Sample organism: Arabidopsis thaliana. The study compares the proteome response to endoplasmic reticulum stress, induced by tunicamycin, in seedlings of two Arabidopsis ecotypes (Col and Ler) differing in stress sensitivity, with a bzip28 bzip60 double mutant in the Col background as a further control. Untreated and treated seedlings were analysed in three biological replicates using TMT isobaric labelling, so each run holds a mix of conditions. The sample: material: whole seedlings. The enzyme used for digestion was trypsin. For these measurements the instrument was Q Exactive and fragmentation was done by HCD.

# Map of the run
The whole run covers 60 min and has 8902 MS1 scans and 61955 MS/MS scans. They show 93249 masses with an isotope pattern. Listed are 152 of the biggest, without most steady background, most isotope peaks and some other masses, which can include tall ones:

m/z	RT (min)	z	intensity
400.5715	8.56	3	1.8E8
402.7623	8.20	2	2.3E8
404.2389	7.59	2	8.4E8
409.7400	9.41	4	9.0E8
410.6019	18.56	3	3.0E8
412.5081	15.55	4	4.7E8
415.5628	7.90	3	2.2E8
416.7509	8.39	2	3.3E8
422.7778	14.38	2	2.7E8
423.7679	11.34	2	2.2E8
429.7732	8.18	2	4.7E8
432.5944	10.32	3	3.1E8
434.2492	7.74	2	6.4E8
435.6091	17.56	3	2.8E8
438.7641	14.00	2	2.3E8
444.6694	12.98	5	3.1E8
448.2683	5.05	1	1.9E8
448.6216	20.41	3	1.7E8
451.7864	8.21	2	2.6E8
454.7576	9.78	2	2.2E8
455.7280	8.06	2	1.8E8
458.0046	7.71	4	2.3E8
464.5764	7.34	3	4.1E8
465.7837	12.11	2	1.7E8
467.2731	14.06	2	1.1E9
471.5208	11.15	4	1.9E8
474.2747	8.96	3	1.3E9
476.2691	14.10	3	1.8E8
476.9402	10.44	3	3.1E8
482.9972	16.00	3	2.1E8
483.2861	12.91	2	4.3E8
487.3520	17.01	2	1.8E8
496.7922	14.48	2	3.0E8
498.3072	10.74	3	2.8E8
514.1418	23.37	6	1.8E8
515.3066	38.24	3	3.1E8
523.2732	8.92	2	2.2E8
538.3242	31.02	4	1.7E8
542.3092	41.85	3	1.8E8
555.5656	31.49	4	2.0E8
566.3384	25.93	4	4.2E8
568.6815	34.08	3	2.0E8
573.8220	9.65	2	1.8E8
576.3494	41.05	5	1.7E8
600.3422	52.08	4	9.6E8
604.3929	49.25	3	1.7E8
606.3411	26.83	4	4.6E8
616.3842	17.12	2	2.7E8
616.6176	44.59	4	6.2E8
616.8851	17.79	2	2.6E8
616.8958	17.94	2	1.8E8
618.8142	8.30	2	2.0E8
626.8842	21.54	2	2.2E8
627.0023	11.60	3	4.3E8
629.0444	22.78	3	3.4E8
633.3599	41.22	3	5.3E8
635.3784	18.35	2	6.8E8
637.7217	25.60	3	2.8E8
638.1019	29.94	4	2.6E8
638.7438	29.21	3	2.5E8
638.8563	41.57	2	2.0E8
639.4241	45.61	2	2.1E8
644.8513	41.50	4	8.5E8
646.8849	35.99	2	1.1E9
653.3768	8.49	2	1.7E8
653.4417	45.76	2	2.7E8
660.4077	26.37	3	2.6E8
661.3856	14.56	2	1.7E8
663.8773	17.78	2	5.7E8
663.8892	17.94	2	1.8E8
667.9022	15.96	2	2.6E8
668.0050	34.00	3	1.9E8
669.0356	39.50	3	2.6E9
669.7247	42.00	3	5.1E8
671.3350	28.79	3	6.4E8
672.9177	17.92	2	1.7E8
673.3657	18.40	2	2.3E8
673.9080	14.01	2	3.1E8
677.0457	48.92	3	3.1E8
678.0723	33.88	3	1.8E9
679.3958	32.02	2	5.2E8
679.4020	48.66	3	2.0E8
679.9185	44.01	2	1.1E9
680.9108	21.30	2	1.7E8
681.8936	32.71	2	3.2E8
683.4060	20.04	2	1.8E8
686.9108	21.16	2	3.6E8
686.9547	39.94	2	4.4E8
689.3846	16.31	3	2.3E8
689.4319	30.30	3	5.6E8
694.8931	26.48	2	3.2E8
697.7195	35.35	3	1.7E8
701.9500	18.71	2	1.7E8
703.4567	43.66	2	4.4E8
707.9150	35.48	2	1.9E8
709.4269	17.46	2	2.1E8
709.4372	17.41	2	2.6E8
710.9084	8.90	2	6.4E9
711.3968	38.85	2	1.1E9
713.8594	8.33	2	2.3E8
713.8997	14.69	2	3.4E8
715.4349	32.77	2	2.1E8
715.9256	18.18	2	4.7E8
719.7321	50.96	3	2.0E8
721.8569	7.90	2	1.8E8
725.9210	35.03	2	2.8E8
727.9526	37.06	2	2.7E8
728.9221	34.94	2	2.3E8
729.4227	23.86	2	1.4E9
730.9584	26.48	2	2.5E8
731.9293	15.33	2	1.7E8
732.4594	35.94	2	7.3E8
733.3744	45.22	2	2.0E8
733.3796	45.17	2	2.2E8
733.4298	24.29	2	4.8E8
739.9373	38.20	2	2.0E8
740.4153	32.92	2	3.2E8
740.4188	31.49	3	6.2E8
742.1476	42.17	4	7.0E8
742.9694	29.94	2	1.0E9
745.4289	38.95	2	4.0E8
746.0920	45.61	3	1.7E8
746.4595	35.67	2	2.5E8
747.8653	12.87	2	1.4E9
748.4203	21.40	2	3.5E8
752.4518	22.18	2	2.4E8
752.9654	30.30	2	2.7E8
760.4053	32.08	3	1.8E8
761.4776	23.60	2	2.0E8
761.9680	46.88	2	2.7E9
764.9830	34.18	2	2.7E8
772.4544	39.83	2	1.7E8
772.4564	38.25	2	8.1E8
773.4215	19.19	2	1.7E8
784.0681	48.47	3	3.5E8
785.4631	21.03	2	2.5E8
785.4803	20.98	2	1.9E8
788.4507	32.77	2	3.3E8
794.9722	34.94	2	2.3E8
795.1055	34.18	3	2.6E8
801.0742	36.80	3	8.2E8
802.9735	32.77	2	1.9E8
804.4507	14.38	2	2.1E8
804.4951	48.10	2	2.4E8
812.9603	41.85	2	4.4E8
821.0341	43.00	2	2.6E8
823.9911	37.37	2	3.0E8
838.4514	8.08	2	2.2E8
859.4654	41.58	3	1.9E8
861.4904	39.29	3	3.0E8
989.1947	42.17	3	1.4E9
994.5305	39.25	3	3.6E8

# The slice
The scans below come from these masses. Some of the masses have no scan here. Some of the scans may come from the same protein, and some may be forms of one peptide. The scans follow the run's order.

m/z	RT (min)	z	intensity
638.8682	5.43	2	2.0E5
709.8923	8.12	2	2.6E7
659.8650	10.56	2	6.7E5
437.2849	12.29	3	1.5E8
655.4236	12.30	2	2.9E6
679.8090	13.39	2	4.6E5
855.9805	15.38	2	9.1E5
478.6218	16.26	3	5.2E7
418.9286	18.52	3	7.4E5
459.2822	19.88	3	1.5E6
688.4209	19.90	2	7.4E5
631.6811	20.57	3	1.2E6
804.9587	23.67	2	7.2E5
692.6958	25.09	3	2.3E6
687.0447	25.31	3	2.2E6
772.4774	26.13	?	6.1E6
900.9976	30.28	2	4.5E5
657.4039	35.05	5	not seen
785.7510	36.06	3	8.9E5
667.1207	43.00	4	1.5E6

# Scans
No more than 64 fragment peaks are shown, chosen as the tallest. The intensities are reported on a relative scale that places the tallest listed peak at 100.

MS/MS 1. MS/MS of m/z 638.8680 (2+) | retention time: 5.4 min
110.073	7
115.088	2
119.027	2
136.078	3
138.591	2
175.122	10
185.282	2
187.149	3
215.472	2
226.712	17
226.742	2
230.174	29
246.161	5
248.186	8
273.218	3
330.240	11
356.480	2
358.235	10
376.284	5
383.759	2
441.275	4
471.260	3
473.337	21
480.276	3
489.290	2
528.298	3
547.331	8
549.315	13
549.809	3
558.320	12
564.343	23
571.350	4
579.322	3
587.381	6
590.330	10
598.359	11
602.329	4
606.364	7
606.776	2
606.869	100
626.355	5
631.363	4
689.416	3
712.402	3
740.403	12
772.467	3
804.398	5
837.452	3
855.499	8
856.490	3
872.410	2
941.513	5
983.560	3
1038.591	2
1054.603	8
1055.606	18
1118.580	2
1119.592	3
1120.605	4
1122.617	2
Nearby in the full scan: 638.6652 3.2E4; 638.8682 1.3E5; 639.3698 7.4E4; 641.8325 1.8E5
Interpreted peaks:
376.284	y_1+
473.337	y_2+
587.381	y_3+
772.467	y_5+
358.235	b_1+
804.398	b_5+
855.499	y_6-CH4SO+
441.275	b_2-CH4SO+
626.355	b_4-CH4SO+
740.403	b_5-CH4SO+
837.452	b_6-CH4SO+
330.240	a_1+
606.869	prec-CH4SO++
230.174	cleaved tag
856.490	y_6-CH4SO+ isotope
Best match: [TMT6plex]-QM[Oxidation]GQNPK[TMT6plex] - 90%

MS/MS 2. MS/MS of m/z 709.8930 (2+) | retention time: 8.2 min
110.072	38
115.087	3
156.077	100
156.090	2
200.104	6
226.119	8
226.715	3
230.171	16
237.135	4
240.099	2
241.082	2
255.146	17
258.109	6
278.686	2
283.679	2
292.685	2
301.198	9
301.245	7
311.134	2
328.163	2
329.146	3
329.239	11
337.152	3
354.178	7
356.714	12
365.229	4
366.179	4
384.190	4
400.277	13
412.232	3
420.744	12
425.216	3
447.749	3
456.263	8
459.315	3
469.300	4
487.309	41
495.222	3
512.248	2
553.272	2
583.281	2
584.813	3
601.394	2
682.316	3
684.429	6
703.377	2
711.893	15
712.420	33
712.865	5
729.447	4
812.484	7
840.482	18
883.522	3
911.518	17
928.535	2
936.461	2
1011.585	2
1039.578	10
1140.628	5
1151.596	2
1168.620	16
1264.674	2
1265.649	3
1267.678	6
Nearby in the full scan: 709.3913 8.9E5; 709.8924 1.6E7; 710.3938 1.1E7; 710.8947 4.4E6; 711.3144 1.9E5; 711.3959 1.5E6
Interpreted peaks:
156.077	y_1+
255.146	y_2+
384.190	y_3+
512.248	y_5+
583.281	y_6+
237.135	y_2-H2O+
366.179	y_3-H2O+
200.104	int AAG
240.099	int AGE-H2O
258.109	int AGE
329.146	int AAGE
110.072	imm. H
230.171	cleaved tag
Best match: [TMT6plex]-GEHVLAAAGEVH - 99%

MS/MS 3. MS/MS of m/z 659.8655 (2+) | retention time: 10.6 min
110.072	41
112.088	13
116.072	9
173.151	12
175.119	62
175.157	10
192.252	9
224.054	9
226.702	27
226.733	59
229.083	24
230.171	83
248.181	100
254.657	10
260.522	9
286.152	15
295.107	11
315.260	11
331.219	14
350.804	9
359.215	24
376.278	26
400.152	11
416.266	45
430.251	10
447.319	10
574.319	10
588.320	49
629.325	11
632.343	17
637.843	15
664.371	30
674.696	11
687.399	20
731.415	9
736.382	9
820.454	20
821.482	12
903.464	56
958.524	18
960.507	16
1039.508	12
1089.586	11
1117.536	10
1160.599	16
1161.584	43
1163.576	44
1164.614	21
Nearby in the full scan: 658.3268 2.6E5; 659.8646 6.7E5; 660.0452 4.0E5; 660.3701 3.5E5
Interpreted peaks:
175.119	y_1+
416.266	y_3+
632.343	y_5+
731.415	y_6+
960.507	y_9+
359.215	b_1+
430.251	b_2+
588.320	b_4+
687.399	b_5+
903.464	b_7+
286.152	y_2-NH3+
331.219	a_1+
112.088	imm. R-NH3
230.171	cleaved tag
Best match: [TMT6plex]-EASAVTDLQR - 99%

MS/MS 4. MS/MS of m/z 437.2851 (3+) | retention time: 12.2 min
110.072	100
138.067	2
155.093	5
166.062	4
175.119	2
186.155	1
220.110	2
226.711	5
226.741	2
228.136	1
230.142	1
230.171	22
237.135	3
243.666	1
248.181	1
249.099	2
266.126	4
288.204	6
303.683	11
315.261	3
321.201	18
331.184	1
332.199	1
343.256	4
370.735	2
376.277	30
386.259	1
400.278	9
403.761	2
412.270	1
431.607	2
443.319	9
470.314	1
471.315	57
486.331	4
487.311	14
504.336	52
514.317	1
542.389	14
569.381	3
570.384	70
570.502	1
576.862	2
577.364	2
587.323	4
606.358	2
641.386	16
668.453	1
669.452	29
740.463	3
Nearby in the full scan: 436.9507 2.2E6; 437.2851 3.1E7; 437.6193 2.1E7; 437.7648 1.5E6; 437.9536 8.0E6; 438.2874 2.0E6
Interpreted peaks:
376.277	y_1+
504.336	y_2+
321.201	y_3++
740.463	y_4+
370.735	y_4++
343.256	b_1+
400.278	b_2+
471.315	b_3+
570.384	b_4+
669.452	b_5+
403.761	b_6++
486.331	y_2-H2O+
487.311	y_2-NH3+
315.261	a_1+
443.319	a_3+
542.389	a_4+
431.607	prec-NH3+++
228.136	int GAV
237.135	int VH
266.126	int HQ
110.072	imm. H
230.171	cleaved tag
Best match: [TMT6plex]-LGAVVHQK[TMT6plex] - 90%

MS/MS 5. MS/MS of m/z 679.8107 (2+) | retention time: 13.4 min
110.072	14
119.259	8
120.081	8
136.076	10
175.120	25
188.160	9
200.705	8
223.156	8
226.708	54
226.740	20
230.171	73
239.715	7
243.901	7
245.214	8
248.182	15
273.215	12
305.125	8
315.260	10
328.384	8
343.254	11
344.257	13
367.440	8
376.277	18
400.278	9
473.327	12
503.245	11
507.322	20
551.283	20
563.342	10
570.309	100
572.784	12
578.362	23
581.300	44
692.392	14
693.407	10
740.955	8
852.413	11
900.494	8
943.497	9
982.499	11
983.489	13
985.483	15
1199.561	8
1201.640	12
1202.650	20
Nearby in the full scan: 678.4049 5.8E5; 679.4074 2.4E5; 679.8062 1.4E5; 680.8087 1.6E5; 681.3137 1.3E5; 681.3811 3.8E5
Interpreted peaks: none
Best match: no reliable match

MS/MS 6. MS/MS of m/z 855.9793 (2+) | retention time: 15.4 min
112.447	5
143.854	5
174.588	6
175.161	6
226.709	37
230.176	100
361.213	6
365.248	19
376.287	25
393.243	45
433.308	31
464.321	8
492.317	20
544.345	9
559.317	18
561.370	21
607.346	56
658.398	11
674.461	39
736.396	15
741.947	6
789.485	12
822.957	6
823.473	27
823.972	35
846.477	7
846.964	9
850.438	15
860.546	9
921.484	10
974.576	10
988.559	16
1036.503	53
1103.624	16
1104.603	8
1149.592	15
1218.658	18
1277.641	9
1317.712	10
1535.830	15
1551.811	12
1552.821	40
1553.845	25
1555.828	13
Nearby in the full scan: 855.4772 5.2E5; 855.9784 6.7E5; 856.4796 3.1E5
Interpreted peaks:
376.287	y_1+
433.308	y_2+
561.370	y_3+
674.461	y_4+
789.485	y_5+
860.546	y_6+
974.576	y_7+
1103.624	y_8+
1218.658	y_9+
1317.712	y_10+
393.243	b_1+
492.317	b_2+
607.346	b_3+
736.396	b_4+
850.438	b_5+
921.484	b_6+
1036.503	b_7+
1149.592	b_8+
1277.641	b_9+
544.345	y_3-NH3+
365.248	a_1+
464.321	a_2+
846.477	prec-H2O++
846.964	prec-NH3++
230.176	cleaved tag
Best match: [TMT6plex]-YVDENADIQGK[TMT6plex] picked at isotope +1 - 99%

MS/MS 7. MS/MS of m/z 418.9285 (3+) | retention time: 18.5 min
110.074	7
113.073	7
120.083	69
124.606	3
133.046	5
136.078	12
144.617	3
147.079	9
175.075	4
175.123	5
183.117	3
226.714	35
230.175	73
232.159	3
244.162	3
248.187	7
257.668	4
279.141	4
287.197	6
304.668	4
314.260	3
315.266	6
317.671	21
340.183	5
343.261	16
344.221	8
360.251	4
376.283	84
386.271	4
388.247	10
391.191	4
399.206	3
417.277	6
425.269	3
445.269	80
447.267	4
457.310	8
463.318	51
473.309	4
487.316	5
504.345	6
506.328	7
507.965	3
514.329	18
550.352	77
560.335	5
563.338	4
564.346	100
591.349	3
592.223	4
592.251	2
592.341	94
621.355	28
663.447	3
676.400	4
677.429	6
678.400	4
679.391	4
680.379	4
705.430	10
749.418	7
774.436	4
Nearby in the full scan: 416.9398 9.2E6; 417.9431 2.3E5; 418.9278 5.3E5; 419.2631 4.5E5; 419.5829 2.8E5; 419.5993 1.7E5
Interpreted peaks:
376.283	y_1+
463.318	y_2+
232.159	y_2++
550.352	y_3+
663.447	y_4+
287.197	b_1+
388.247	b_2+
445.269	b_3+
592.341	b_4+
705.430	b_5+
425.269	y_6-H2O++
360.251	a_2+
417.277	a_3+
564.346	a_4+
677.429	a_5+
147.079	int SS-CO
175.075	int SS
120.083	imm. F
230.175	cleaved tag
Best match: [TMT6plex]-GTGFLSSK[TMT6plex] - 90%

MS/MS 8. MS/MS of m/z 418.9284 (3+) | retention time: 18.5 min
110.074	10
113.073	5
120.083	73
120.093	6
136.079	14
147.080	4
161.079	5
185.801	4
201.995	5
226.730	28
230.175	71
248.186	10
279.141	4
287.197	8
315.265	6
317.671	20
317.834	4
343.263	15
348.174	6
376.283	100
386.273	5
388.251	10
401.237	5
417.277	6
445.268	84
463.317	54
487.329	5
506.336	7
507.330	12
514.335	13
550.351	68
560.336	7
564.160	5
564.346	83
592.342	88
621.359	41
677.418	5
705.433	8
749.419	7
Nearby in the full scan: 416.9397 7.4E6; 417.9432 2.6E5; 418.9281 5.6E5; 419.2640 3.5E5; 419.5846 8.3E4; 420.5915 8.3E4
Same precursor as scan 7 and at about the same time. Recurring here: that scan's b_1+, b_2+, b_3+, b_4+, b_5+, y_1+, y_2+ and y_3+.
Interpreted peaks:
376.283	y_1+
463.317	y_2+
550.351	y_3+
287.197	b_1+
388.251	b_2+
445.268	b_3+
592.342	b_4+
705.433	b_5+
417.277	a_3+
564.346	a_4+
120.083	imm. F
230.175	cleaved tag
Best match: [TMT6plex]-GTGFLSSK[TMT6plex] - 95%

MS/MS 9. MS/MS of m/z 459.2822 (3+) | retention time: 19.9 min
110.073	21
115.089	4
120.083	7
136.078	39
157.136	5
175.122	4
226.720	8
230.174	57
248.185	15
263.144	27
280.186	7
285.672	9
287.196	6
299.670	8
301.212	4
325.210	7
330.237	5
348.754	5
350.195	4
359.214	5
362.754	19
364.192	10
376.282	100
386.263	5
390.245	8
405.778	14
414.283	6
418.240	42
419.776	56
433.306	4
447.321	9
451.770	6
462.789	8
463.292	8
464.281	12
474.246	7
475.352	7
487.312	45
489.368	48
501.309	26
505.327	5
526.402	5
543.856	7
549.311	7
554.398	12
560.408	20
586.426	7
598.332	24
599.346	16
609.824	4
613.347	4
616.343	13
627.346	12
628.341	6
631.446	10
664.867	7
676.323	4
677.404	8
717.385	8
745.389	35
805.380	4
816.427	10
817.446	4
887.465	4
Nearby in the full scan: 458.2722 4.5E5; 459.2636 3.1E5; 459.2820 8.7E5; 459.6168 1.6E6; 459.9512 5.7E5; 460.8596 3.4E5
Interpreted peaks:
376.282	y_1+
489.368	y_2+
560.408	y_3+
631.446	y_4+
287.196	b_1+
418.240	b_2+
616.343	b_4+
745.389	b_5+
816.427	b_6+
887.465	b_7+
598.332	b_4-H2O+
390.245	a_2+
717.385	a_5+
230.174	cleaved tag
Best match: [TMT6plex]-GMPTEAALK[TMT6plex] - 99%

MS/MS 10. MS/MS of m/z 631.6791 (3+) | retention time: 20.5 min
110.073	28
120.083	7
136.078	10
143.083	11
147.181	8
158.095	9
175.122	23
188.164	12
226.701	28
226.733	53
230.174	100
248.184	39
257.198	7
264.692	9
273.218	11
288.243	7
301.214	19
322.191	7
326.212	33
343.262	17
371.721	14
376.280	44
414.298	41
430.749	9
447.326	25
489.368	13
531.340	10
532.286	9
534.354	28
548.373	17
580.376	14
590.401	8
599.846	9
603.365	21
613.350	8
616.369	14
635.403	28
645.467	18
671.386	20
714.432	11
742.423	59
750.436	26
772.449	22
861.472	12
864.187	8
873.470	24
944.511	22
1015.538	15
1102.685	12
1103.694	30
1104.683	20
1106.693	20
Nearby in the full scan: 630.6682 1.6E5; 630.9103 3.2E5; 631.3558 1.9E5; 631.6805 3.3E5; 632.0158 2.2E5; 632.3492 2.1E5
Interpreted peaks:
376.280	y_1+
447.326	y_2+
534.354	y_3+
635.403	y_4+
750.436	y_5+
343.262	b_1+
414.298	b_2+
671.386	b_4+
742.423	b_5+
873.470	b_6+
944.511	b_7+
1015.538	b_8+
861.472	y_6-NH3+
430.749	y_6-H2O++
714.432	a_5+
230.174	cleaved tag
Best match: [TMT6plex]-LAPC[Carbamidomethyl]AMAAQDTSAK[TMT6plex] - 99%

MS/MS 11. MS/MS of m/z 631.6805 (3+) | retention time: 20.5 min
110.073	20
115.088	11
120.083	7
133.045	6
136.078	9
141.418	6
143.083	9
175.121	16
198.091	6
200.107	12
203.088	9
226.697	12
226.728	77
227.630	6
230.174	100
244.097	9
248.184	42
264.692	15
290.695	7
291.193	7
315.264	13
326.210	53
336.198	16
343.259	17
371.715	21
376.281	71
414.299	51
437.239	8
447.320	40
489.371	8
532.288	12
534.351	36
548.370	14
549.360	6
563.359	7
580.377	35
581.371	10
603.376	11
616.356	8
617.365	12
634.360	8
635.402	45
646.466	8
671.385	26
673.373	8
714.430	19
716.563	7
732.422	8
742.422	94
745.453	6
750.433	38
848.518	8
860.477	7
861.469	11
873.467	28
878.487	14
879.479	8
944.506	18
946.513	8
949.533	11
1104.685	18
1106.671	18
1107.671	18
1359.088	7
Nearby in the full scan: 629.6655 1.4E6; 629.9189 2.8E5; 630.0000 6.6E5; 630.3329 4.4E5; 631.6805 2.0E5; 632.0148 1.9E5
The same precursor as scan 10 and at about the same time. Recurring here: scan 10's b_5+, b_6+, b_7+, y_1+, y_2+, y_3+, y_4+ and y_5+.
Interpreted peaks:
376.281	y_1+
447.320	y_2+
534.351	y_3+
635.402	y_4+
750.433	y_5+
878.487	y_6+
949.533	y_7+
343.259	b_1+
414.299	b_2+
671.385	b_4+
742.422	b_5+
873.467	b_6+
944.506	b_7+
732.422	y_5-H2O+
860.477	y_6-H2O+
861.469	y_6-NH3+
315.264	a_1+
714.430	a_5+
115.088	int AA-CO
143.083	int AA
200.107	int AQ
203.088	int AM
244.097	int QD
133.045	imm. C(cam)
230.174	cleaved tag
879.479	y_6+ isotope
Best match: [TMT6plex]-LAPC[Carbamidomethyl]AMAAQDTSAK[TMT6plex] - 99%

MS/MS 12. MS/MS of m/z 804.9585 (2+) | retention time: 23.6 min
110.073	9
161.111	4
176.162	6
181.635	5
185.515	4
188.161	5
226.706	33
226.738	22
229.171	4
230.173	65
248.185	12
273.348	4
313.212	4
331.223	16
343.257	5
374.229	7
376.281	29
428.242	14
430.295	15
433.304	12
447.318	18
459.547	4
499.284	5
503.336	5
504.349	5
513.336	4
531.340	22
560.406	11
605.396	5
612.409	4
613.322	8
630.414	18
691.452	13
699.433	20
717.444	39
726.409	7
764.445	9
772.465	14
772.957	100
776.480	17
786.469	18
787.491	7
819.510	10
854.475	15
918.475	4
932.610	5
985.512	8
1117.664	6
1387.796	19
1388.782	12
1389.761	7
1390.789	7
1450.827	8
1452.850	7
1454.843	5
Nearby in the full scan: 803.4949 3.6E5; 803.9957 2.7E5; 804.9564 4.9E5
Interpreted peaks:
376.281	y_1+
447.318	y_2+
560.406	y_3+
691.452	y_4+
819.510	y_5+
932.610	y_6+
1117.664	y_8+
918.475	b_6+
430.295	y_2-NH3+
428.242	b_2-CH4SO+
499.284	b_3-CH4SO+
613.322	b_4-CH4SO+
726.409	b_5-CH4SO+
854.475	b_6-CH4SO+
985.512	b_7-CH4SO+
772.957	prec-CH4SO++
230.173	cleaved tag
Best match: [TMT6plex]-M[Oxidation]DANLQMIAK[TMT6plex] - 99%

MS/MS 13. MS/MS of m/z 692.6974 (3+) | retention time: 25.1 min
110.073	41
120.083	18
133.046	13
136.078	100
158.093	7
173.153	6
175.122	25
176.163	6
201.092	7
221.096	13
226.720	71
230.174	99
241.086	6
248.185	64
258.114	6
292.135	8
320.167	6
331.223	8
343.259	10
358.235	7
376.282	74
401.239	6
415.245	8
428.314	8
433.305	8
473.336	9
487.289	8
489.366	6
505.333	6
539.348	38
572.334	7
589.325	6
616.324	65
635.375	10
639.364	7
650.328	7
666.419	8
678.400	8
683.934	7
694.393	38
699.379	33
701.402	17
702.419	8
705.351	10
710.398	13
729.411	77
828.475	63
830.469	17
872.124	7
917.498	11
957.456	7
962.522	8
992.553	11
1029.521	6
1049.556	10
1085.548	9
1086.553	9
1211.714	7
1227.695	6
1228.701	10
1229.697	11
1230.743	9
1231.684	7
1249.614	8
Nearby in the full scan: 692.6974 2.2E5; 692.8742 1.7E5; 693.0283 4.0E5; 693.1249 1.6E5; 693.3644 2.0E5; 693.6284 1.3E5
Interpreted peaks:
376.282	y_1+
539.348	y_2+
699.379	y_3+
957.456	y_5+
1085.548	y_7+
616.324	b_4+
729.411	b_5+
828.475	b_6+
331.223	a_1+
258.114	int GAE
292.135	int YGA
320.167	int VYG
133.046	imm. C(cam)
136.078	imm. Y
230.174	cleaved tag
1086.553	y_7+ isotope
Best match: [TMT6plex]-EGAEIVYGAEEC[Carbamidomethyl]YK[TMT6plex] - 99%

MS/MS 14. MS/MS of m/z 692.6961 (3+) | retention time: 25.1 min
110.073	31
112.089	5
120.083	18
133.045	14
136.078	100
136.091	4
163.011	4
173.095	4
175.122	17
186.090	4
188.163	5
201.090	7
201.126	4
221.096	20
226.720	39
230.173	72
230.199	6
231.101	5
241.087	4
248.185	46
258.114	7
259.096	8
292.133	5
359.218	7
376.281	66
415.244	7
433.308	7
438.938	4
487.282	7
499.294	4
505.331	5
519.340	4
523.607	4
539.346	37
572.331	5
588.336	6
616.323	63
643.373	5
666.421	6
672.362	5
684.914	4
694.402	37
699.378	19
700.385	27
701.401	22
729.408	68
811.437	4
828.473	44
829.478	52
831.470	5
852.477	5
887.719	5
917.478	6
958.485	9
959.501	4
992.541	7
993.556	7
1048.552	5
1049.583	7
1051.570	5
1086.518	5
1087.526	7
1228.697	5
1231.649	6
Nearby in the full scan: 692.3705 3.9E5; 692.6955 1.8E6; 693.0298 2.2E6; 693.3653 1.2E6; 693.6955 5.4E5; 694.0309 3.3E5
Same precursor as scan 13 and at about the same time. Recurring here: that scan's b_4+, b_5+, b_6+, y_1+, y_2+ and y_3+.
Interpreted peaks:
376.281	y_1+
539.346	y_2+
699.378	y_3+
359.218	b_1+
487.282	b_3+
616.323	b_4+
729.408	b_5+
828.473	b_6+
588.336	a_4+
173.095	int AE-CO
201.090	int AE
221.096	int YG
231.101	int EE-CO
241.087	int EE-H2O
258.114	int GAE
259.096	int EE
292.133	int YGA
133.045	imm. C(cam)
136.078	imm. Y
230.173	cleaved tag
Best match: [TMT6plex]-EGAEIVYGAEEC[Carbamidomethyl]YK[TMT6plex] - 99%

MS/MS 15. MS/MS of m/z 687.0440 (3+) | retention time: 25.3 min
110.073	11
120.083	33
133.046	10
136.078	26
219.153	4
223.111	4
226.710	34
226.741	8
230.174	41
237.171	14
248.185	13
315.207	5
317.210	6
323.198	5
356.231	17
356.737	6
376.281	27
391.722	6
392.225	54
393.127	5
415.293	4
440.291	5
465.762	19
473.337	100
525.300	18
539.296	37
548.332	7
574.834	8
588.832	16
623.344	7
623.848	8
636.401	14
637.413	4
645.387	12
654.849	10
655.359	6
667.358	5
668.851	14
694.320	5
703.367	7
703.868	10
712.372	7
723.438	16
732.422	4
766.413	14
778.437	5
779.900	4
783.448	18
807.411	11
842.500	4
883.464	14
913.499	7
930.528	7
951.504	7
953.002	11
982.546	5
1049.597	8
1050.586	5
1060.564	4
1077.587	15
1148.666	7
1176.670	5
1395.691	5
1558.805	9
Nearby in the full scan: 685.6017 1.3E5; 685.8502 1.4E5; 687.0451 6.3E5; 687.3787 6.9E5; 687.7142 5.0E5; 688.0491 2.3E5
Interpreted peaks:
376.281	y_1+
473.337	y_2+
237.171	y_2++
636.401	y_3+
723.438	y_4+
883.464	y_5+
982.546	y_6+
783.448	b_5+
392.225	b_5++
930.528	b_6+
465.762	b_6++
1077.587	b_7+
539.296	b_7++
1176.670	b_8+
588.832	b_8++
668.851	b_9++
712.372	b_10++
440.291	b_2-NH3+
766.413	b_5-NH3+
913.499	b_6-NH3+
1060.564	b_7-NH3+
703.367	b_10-H2O++
1049.597	a_7+
1148.666	a_8+
120.083	imm. F
133.046	imm. C(cam)
136.078	imm. Y
230.174	cleaved tag
637.413	y_3+ isotope
703.868	b_10-H2O++ isotope
1050.586	a_7+ isotope
Best match: [TMT6plex]-ARPNDFFVC[Carbamidomethyl]SYPK[TMT6plex] - 99%

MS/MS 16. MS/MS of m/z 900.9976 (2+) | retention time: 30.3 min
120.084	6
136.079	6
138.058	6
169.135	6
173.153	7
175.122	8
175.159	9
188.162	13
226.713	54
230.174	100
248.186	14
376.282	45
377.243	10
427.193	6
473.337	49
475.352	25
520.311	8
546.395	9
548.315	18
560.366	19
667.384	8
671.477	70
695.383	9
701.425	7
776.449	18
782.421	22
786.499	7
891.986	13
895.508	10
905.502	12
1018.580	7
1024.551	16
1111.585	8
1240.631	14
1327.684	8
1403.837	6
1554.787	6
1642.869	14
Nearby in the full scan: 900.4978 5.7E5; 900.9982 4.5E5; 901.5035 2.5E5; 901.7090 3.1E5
Interpreted peaks:
376.282	y_1+
473.337	y_2+
560.366	y_3+
776.449	y_5+
905.502	y_6+
1018.580	y_7+
377.243	b_1+
548.315	b_3+
695.383	b_4+
782.421	b_5+
895.508	b_6+
1024.551	b_7+
1111.585	b_8+
1240.631	b_9+
1327.684	b_10+
520.311	a_3+
667.384	a_4+
891.986	prec-NH3++
120.084	imm. F
230.174	cleaved tag
Best match: [TMT6plex]-FGNFSIESESPK[TMT6plex] picked at isotope +1 - 99%

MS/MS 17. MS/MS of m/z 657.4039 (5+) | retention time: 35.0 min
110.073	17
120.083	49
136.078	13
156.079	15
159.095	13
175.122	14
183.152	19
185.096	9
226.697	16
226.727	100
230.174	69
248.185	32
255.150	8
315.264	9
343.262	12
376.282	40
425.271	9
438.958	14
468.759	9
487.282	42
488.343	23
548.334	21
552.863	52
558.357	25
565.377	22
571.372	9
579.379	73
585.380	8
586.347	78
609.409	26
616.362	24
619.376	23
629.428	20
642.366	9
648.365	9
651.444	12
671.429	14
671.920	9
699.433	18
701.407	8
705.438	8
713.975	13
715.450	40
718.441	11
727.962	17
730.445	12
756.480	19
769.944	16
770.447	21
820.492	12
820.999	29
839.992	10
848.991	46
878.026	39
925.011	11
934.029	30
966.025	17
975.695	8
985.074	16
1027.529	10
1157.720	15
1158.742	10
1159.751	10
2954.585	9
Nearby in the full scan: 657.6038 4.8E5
Interpreted peaks:
376.282	y_1+
975.695	y_4+
488.343	y_4++
552.863	y_5++
609.409	y_6++
438.958	y_7+++
715.450	y_8++
548.334	y_10+++
343.262	b_1+
585.380	b_3+
579.379	b_6++
671.429	b_8++
727.962	b_9++
756.480	b_10++
820.999	b_11++
878.026	b_12++
985.074	b_14++
315.264	a_1+
230.174	cleaved tag
671.920	b_8++ isotope
Best match: [TMT6plex]-ILESQK[TMT6plex]PSLGENVDPIEELK[TMT6plex]K[TMT6plex] - 99%

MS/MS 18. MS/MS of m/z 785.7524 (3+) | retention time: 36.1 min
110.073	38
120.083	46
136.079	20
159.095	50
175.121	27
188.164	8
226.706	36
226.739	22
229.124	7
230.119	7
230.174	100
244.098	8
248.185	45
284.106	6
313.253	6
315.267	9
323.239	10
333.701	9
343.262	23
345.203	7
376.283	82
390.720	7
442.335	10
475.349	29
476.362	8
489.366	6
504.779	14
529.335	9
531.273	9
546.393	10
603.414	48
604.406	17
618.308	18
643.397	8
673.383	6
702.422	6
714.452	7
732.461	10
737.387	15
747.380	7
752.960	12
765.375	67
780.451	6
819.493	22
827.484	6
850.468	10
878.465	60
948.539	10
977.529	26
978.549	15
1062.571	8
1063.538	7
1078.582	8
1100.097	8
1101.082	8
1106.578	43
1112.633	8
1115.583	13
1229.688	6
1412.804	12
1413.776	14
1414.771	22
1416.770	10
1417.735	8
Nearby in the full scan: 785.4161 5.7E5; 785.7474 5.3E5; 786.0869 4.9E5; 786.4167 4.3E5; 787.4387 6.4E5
Interpreted peaks:
376.283	y_1+
475.349	y_2+
546.393	y_3+
603.414	y_4+
732.461	y_5+
819.493	y_6+
948.539	y_7+
1062.571	y_8+
345.203	b_1+
531.273	b_3+
618.308	b_4+
765.375	b_5+
878.465	b_6+
977.529	b_7+
1106.578	b_8+
714.452	y_5-H2O+
737.387	a_5+
850.468	a_6+
1078.582	a_8+
229.124	int VE
244.098	int NE
120.083	imm. F
159.095	imm. W
230.174	cleaved tag
Best match: [TMT6plex]-DGESFIVEWNESEGAVK[TMT6plex] picked at isotope +1 - 98%

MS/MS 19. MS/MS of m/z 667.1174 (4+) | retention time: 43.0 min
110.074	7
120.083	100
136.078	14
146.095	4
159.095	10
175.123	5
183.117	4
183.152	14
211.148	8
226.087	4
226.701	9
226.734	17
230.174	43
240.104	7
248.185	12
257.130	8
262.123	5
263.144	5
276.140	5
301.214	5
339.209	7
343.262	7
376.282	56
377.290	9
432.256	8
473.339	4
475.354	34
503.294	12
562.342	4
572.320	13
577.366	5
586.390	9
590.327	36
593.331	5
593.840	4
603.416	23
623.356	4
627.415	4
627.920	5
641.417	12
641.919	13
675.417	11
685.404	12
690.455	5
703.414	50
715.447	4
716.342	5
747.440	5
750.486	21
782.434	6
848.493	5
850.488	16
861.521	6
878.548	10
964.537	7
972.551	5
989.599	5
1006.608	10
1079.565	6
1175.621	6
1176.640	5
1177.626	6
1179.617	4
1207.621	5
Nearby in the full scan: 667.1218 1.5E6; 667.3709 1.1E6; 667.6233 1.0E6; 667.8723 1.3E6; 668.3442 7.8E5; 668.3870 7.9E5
Interpreted peaks:
376.282	y_1+
475.354	y_2+
603.416	y_3+
750.486	y_4+
878.548	y_5+
1006.608	y_6+
301.214	b_1+
432.256	b_2+
503.294	b_3+
590.327	b_4+
703.414	b_5+
850.488	b_6+
964.537	b_7+
1079.565	b_8+
1207.621	b_9+
586.390	y_3-NH3+
861.521	y_5-NH3+
572.320	b_4-H2O+
685.404	b_5-H2O+
562.342	a_4+
675.417	a_5+
1179.617	a_9+
183.152	int PI-CO
211.148	int PI
257.130	int QQ
262.123	int FN
276.140	int QF
339.209	int PIQ
120.083	imm. F
230.174	cleaved tag
377.290	y_1+ isotope
Best match: [TMT6plex]-AMASLFNDQQNPIQQFQVK[TMT6plex] - 99%

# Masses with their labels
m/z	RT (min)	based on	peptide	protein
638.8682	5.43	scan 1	[TMT6plex]-QM[Oxidation]GQNPK[TMT6plex]	AT5G05960 protein (Q9FI90)
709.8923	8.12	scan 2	[TMT6plex]-GEHVLAAAGEVH	Elongation factor-like 1 (A0A654F9U8)
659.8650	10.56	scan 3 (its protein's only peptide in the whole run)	[TMT6plex]-EASAVTDLQR	hypothetical protein (A0A178UPA2) (rests on one peptide)
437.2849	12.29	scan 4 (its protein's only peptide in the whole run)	[TMT6plex]-LGAVVHQK[TMT6plex]	RPL7AB (or a close relative) (rests on one peptide)
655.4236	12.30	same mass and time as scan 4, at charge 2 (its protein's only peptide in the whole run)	[TMT6plex]-LGAVVHQK[TMT6plex]	RPL7AB (or a close relative) (rests on one peptide)
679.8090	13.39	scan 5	not assigned	-
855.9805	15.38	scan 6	[TMT6plex]-YVDENADIQGK[TMT6plex] picked at isotope +1	a variant or close relative of ECA4
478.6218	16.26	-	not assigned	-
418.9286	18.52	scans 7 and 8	[TMT6plex]-GTGFLSSK[TMT6plex]	SOT17
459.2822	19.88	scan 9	[TMT6plex]-GMPTEAALK[TMT6plex]	ECA4 (or a close relative)
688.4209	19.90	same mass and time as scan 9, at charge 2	[TMT6plex]-GMPTEAALK[TMT6plex]	ECA4 (or a close relative)
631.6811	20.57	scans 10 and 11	[TMT6plex]-LAPC[Carbamidomethyl]AMAAQDTSAK[TMT6plex]	AT5G05960 protein (Q9FI90)
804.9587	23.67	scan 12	[TMT6plex]-M[Oxidation]DANLQMIAK[TMT6plex]	ECA4 (or a close relative)
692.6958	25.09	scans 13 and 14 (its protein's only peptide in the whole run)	[TMT6plex]-EGAEIVYGAEEC[Carbamidomethyl]YK[TMT6plex]	T19F6.7 (rests on one peptide)
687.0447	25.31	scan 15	[TMT6plex]-ARPNDFFVC[Carbamidomethyl]SYPK[TMT6plex]	SOT17
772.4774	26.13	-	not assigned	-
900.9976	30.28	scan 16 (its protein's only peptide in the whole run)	[TMT6plex]-FGNFSIESESPK[TMT6plex] picked at isotope +1	GSTU20 (rests on one peptide)
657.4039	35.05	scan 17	[TMT6plex]-ILESQK[TMT6plex]PSLGENVDPIEELK[TMT6plex]K[TMT6plex]	Elongation factor-like 1 (A0A654F9U8)
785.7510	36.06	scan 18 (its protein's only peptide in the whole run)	[TMT6plex]-DGESFIVEWNESEGAVK[TMT6plex] picked at isotope +1	TPL (or a close relative) (rests on one peptide)
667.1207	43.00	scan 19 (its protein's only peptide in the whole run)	[TMT6plex]-AMASLFNDQQNPIQQFQVK[TMT6plex]	HP30-1 (rests on one peptide)

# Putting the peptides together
- Scans 1, 10 and 11: 2 peptides of AT5G05960 protein (At5g05960, Q9FI90). These scans cover residues 41-54 and 65-71 of its 174 residues.
- Scans 2 and 17: 2 peptides of Elongation factor-like 1 (At3g22980, A0A654F9U8). These scans cover residues 576-587 and 686-706 of its 1015 residues.
- Scans 6, 9 and 12: 3 peptides of Calcium-transporting ATPase 4, endoplasmic reticulum-type (ECA4, Q9XES1) or of its close relatives.
- Scans 7, 8 and 15: 2 peptides of Cytosolic sulfotransferase 17 (SOT17, Q9FZ80). These scans cover residues 77-89 and 338-345 of its 346 residues.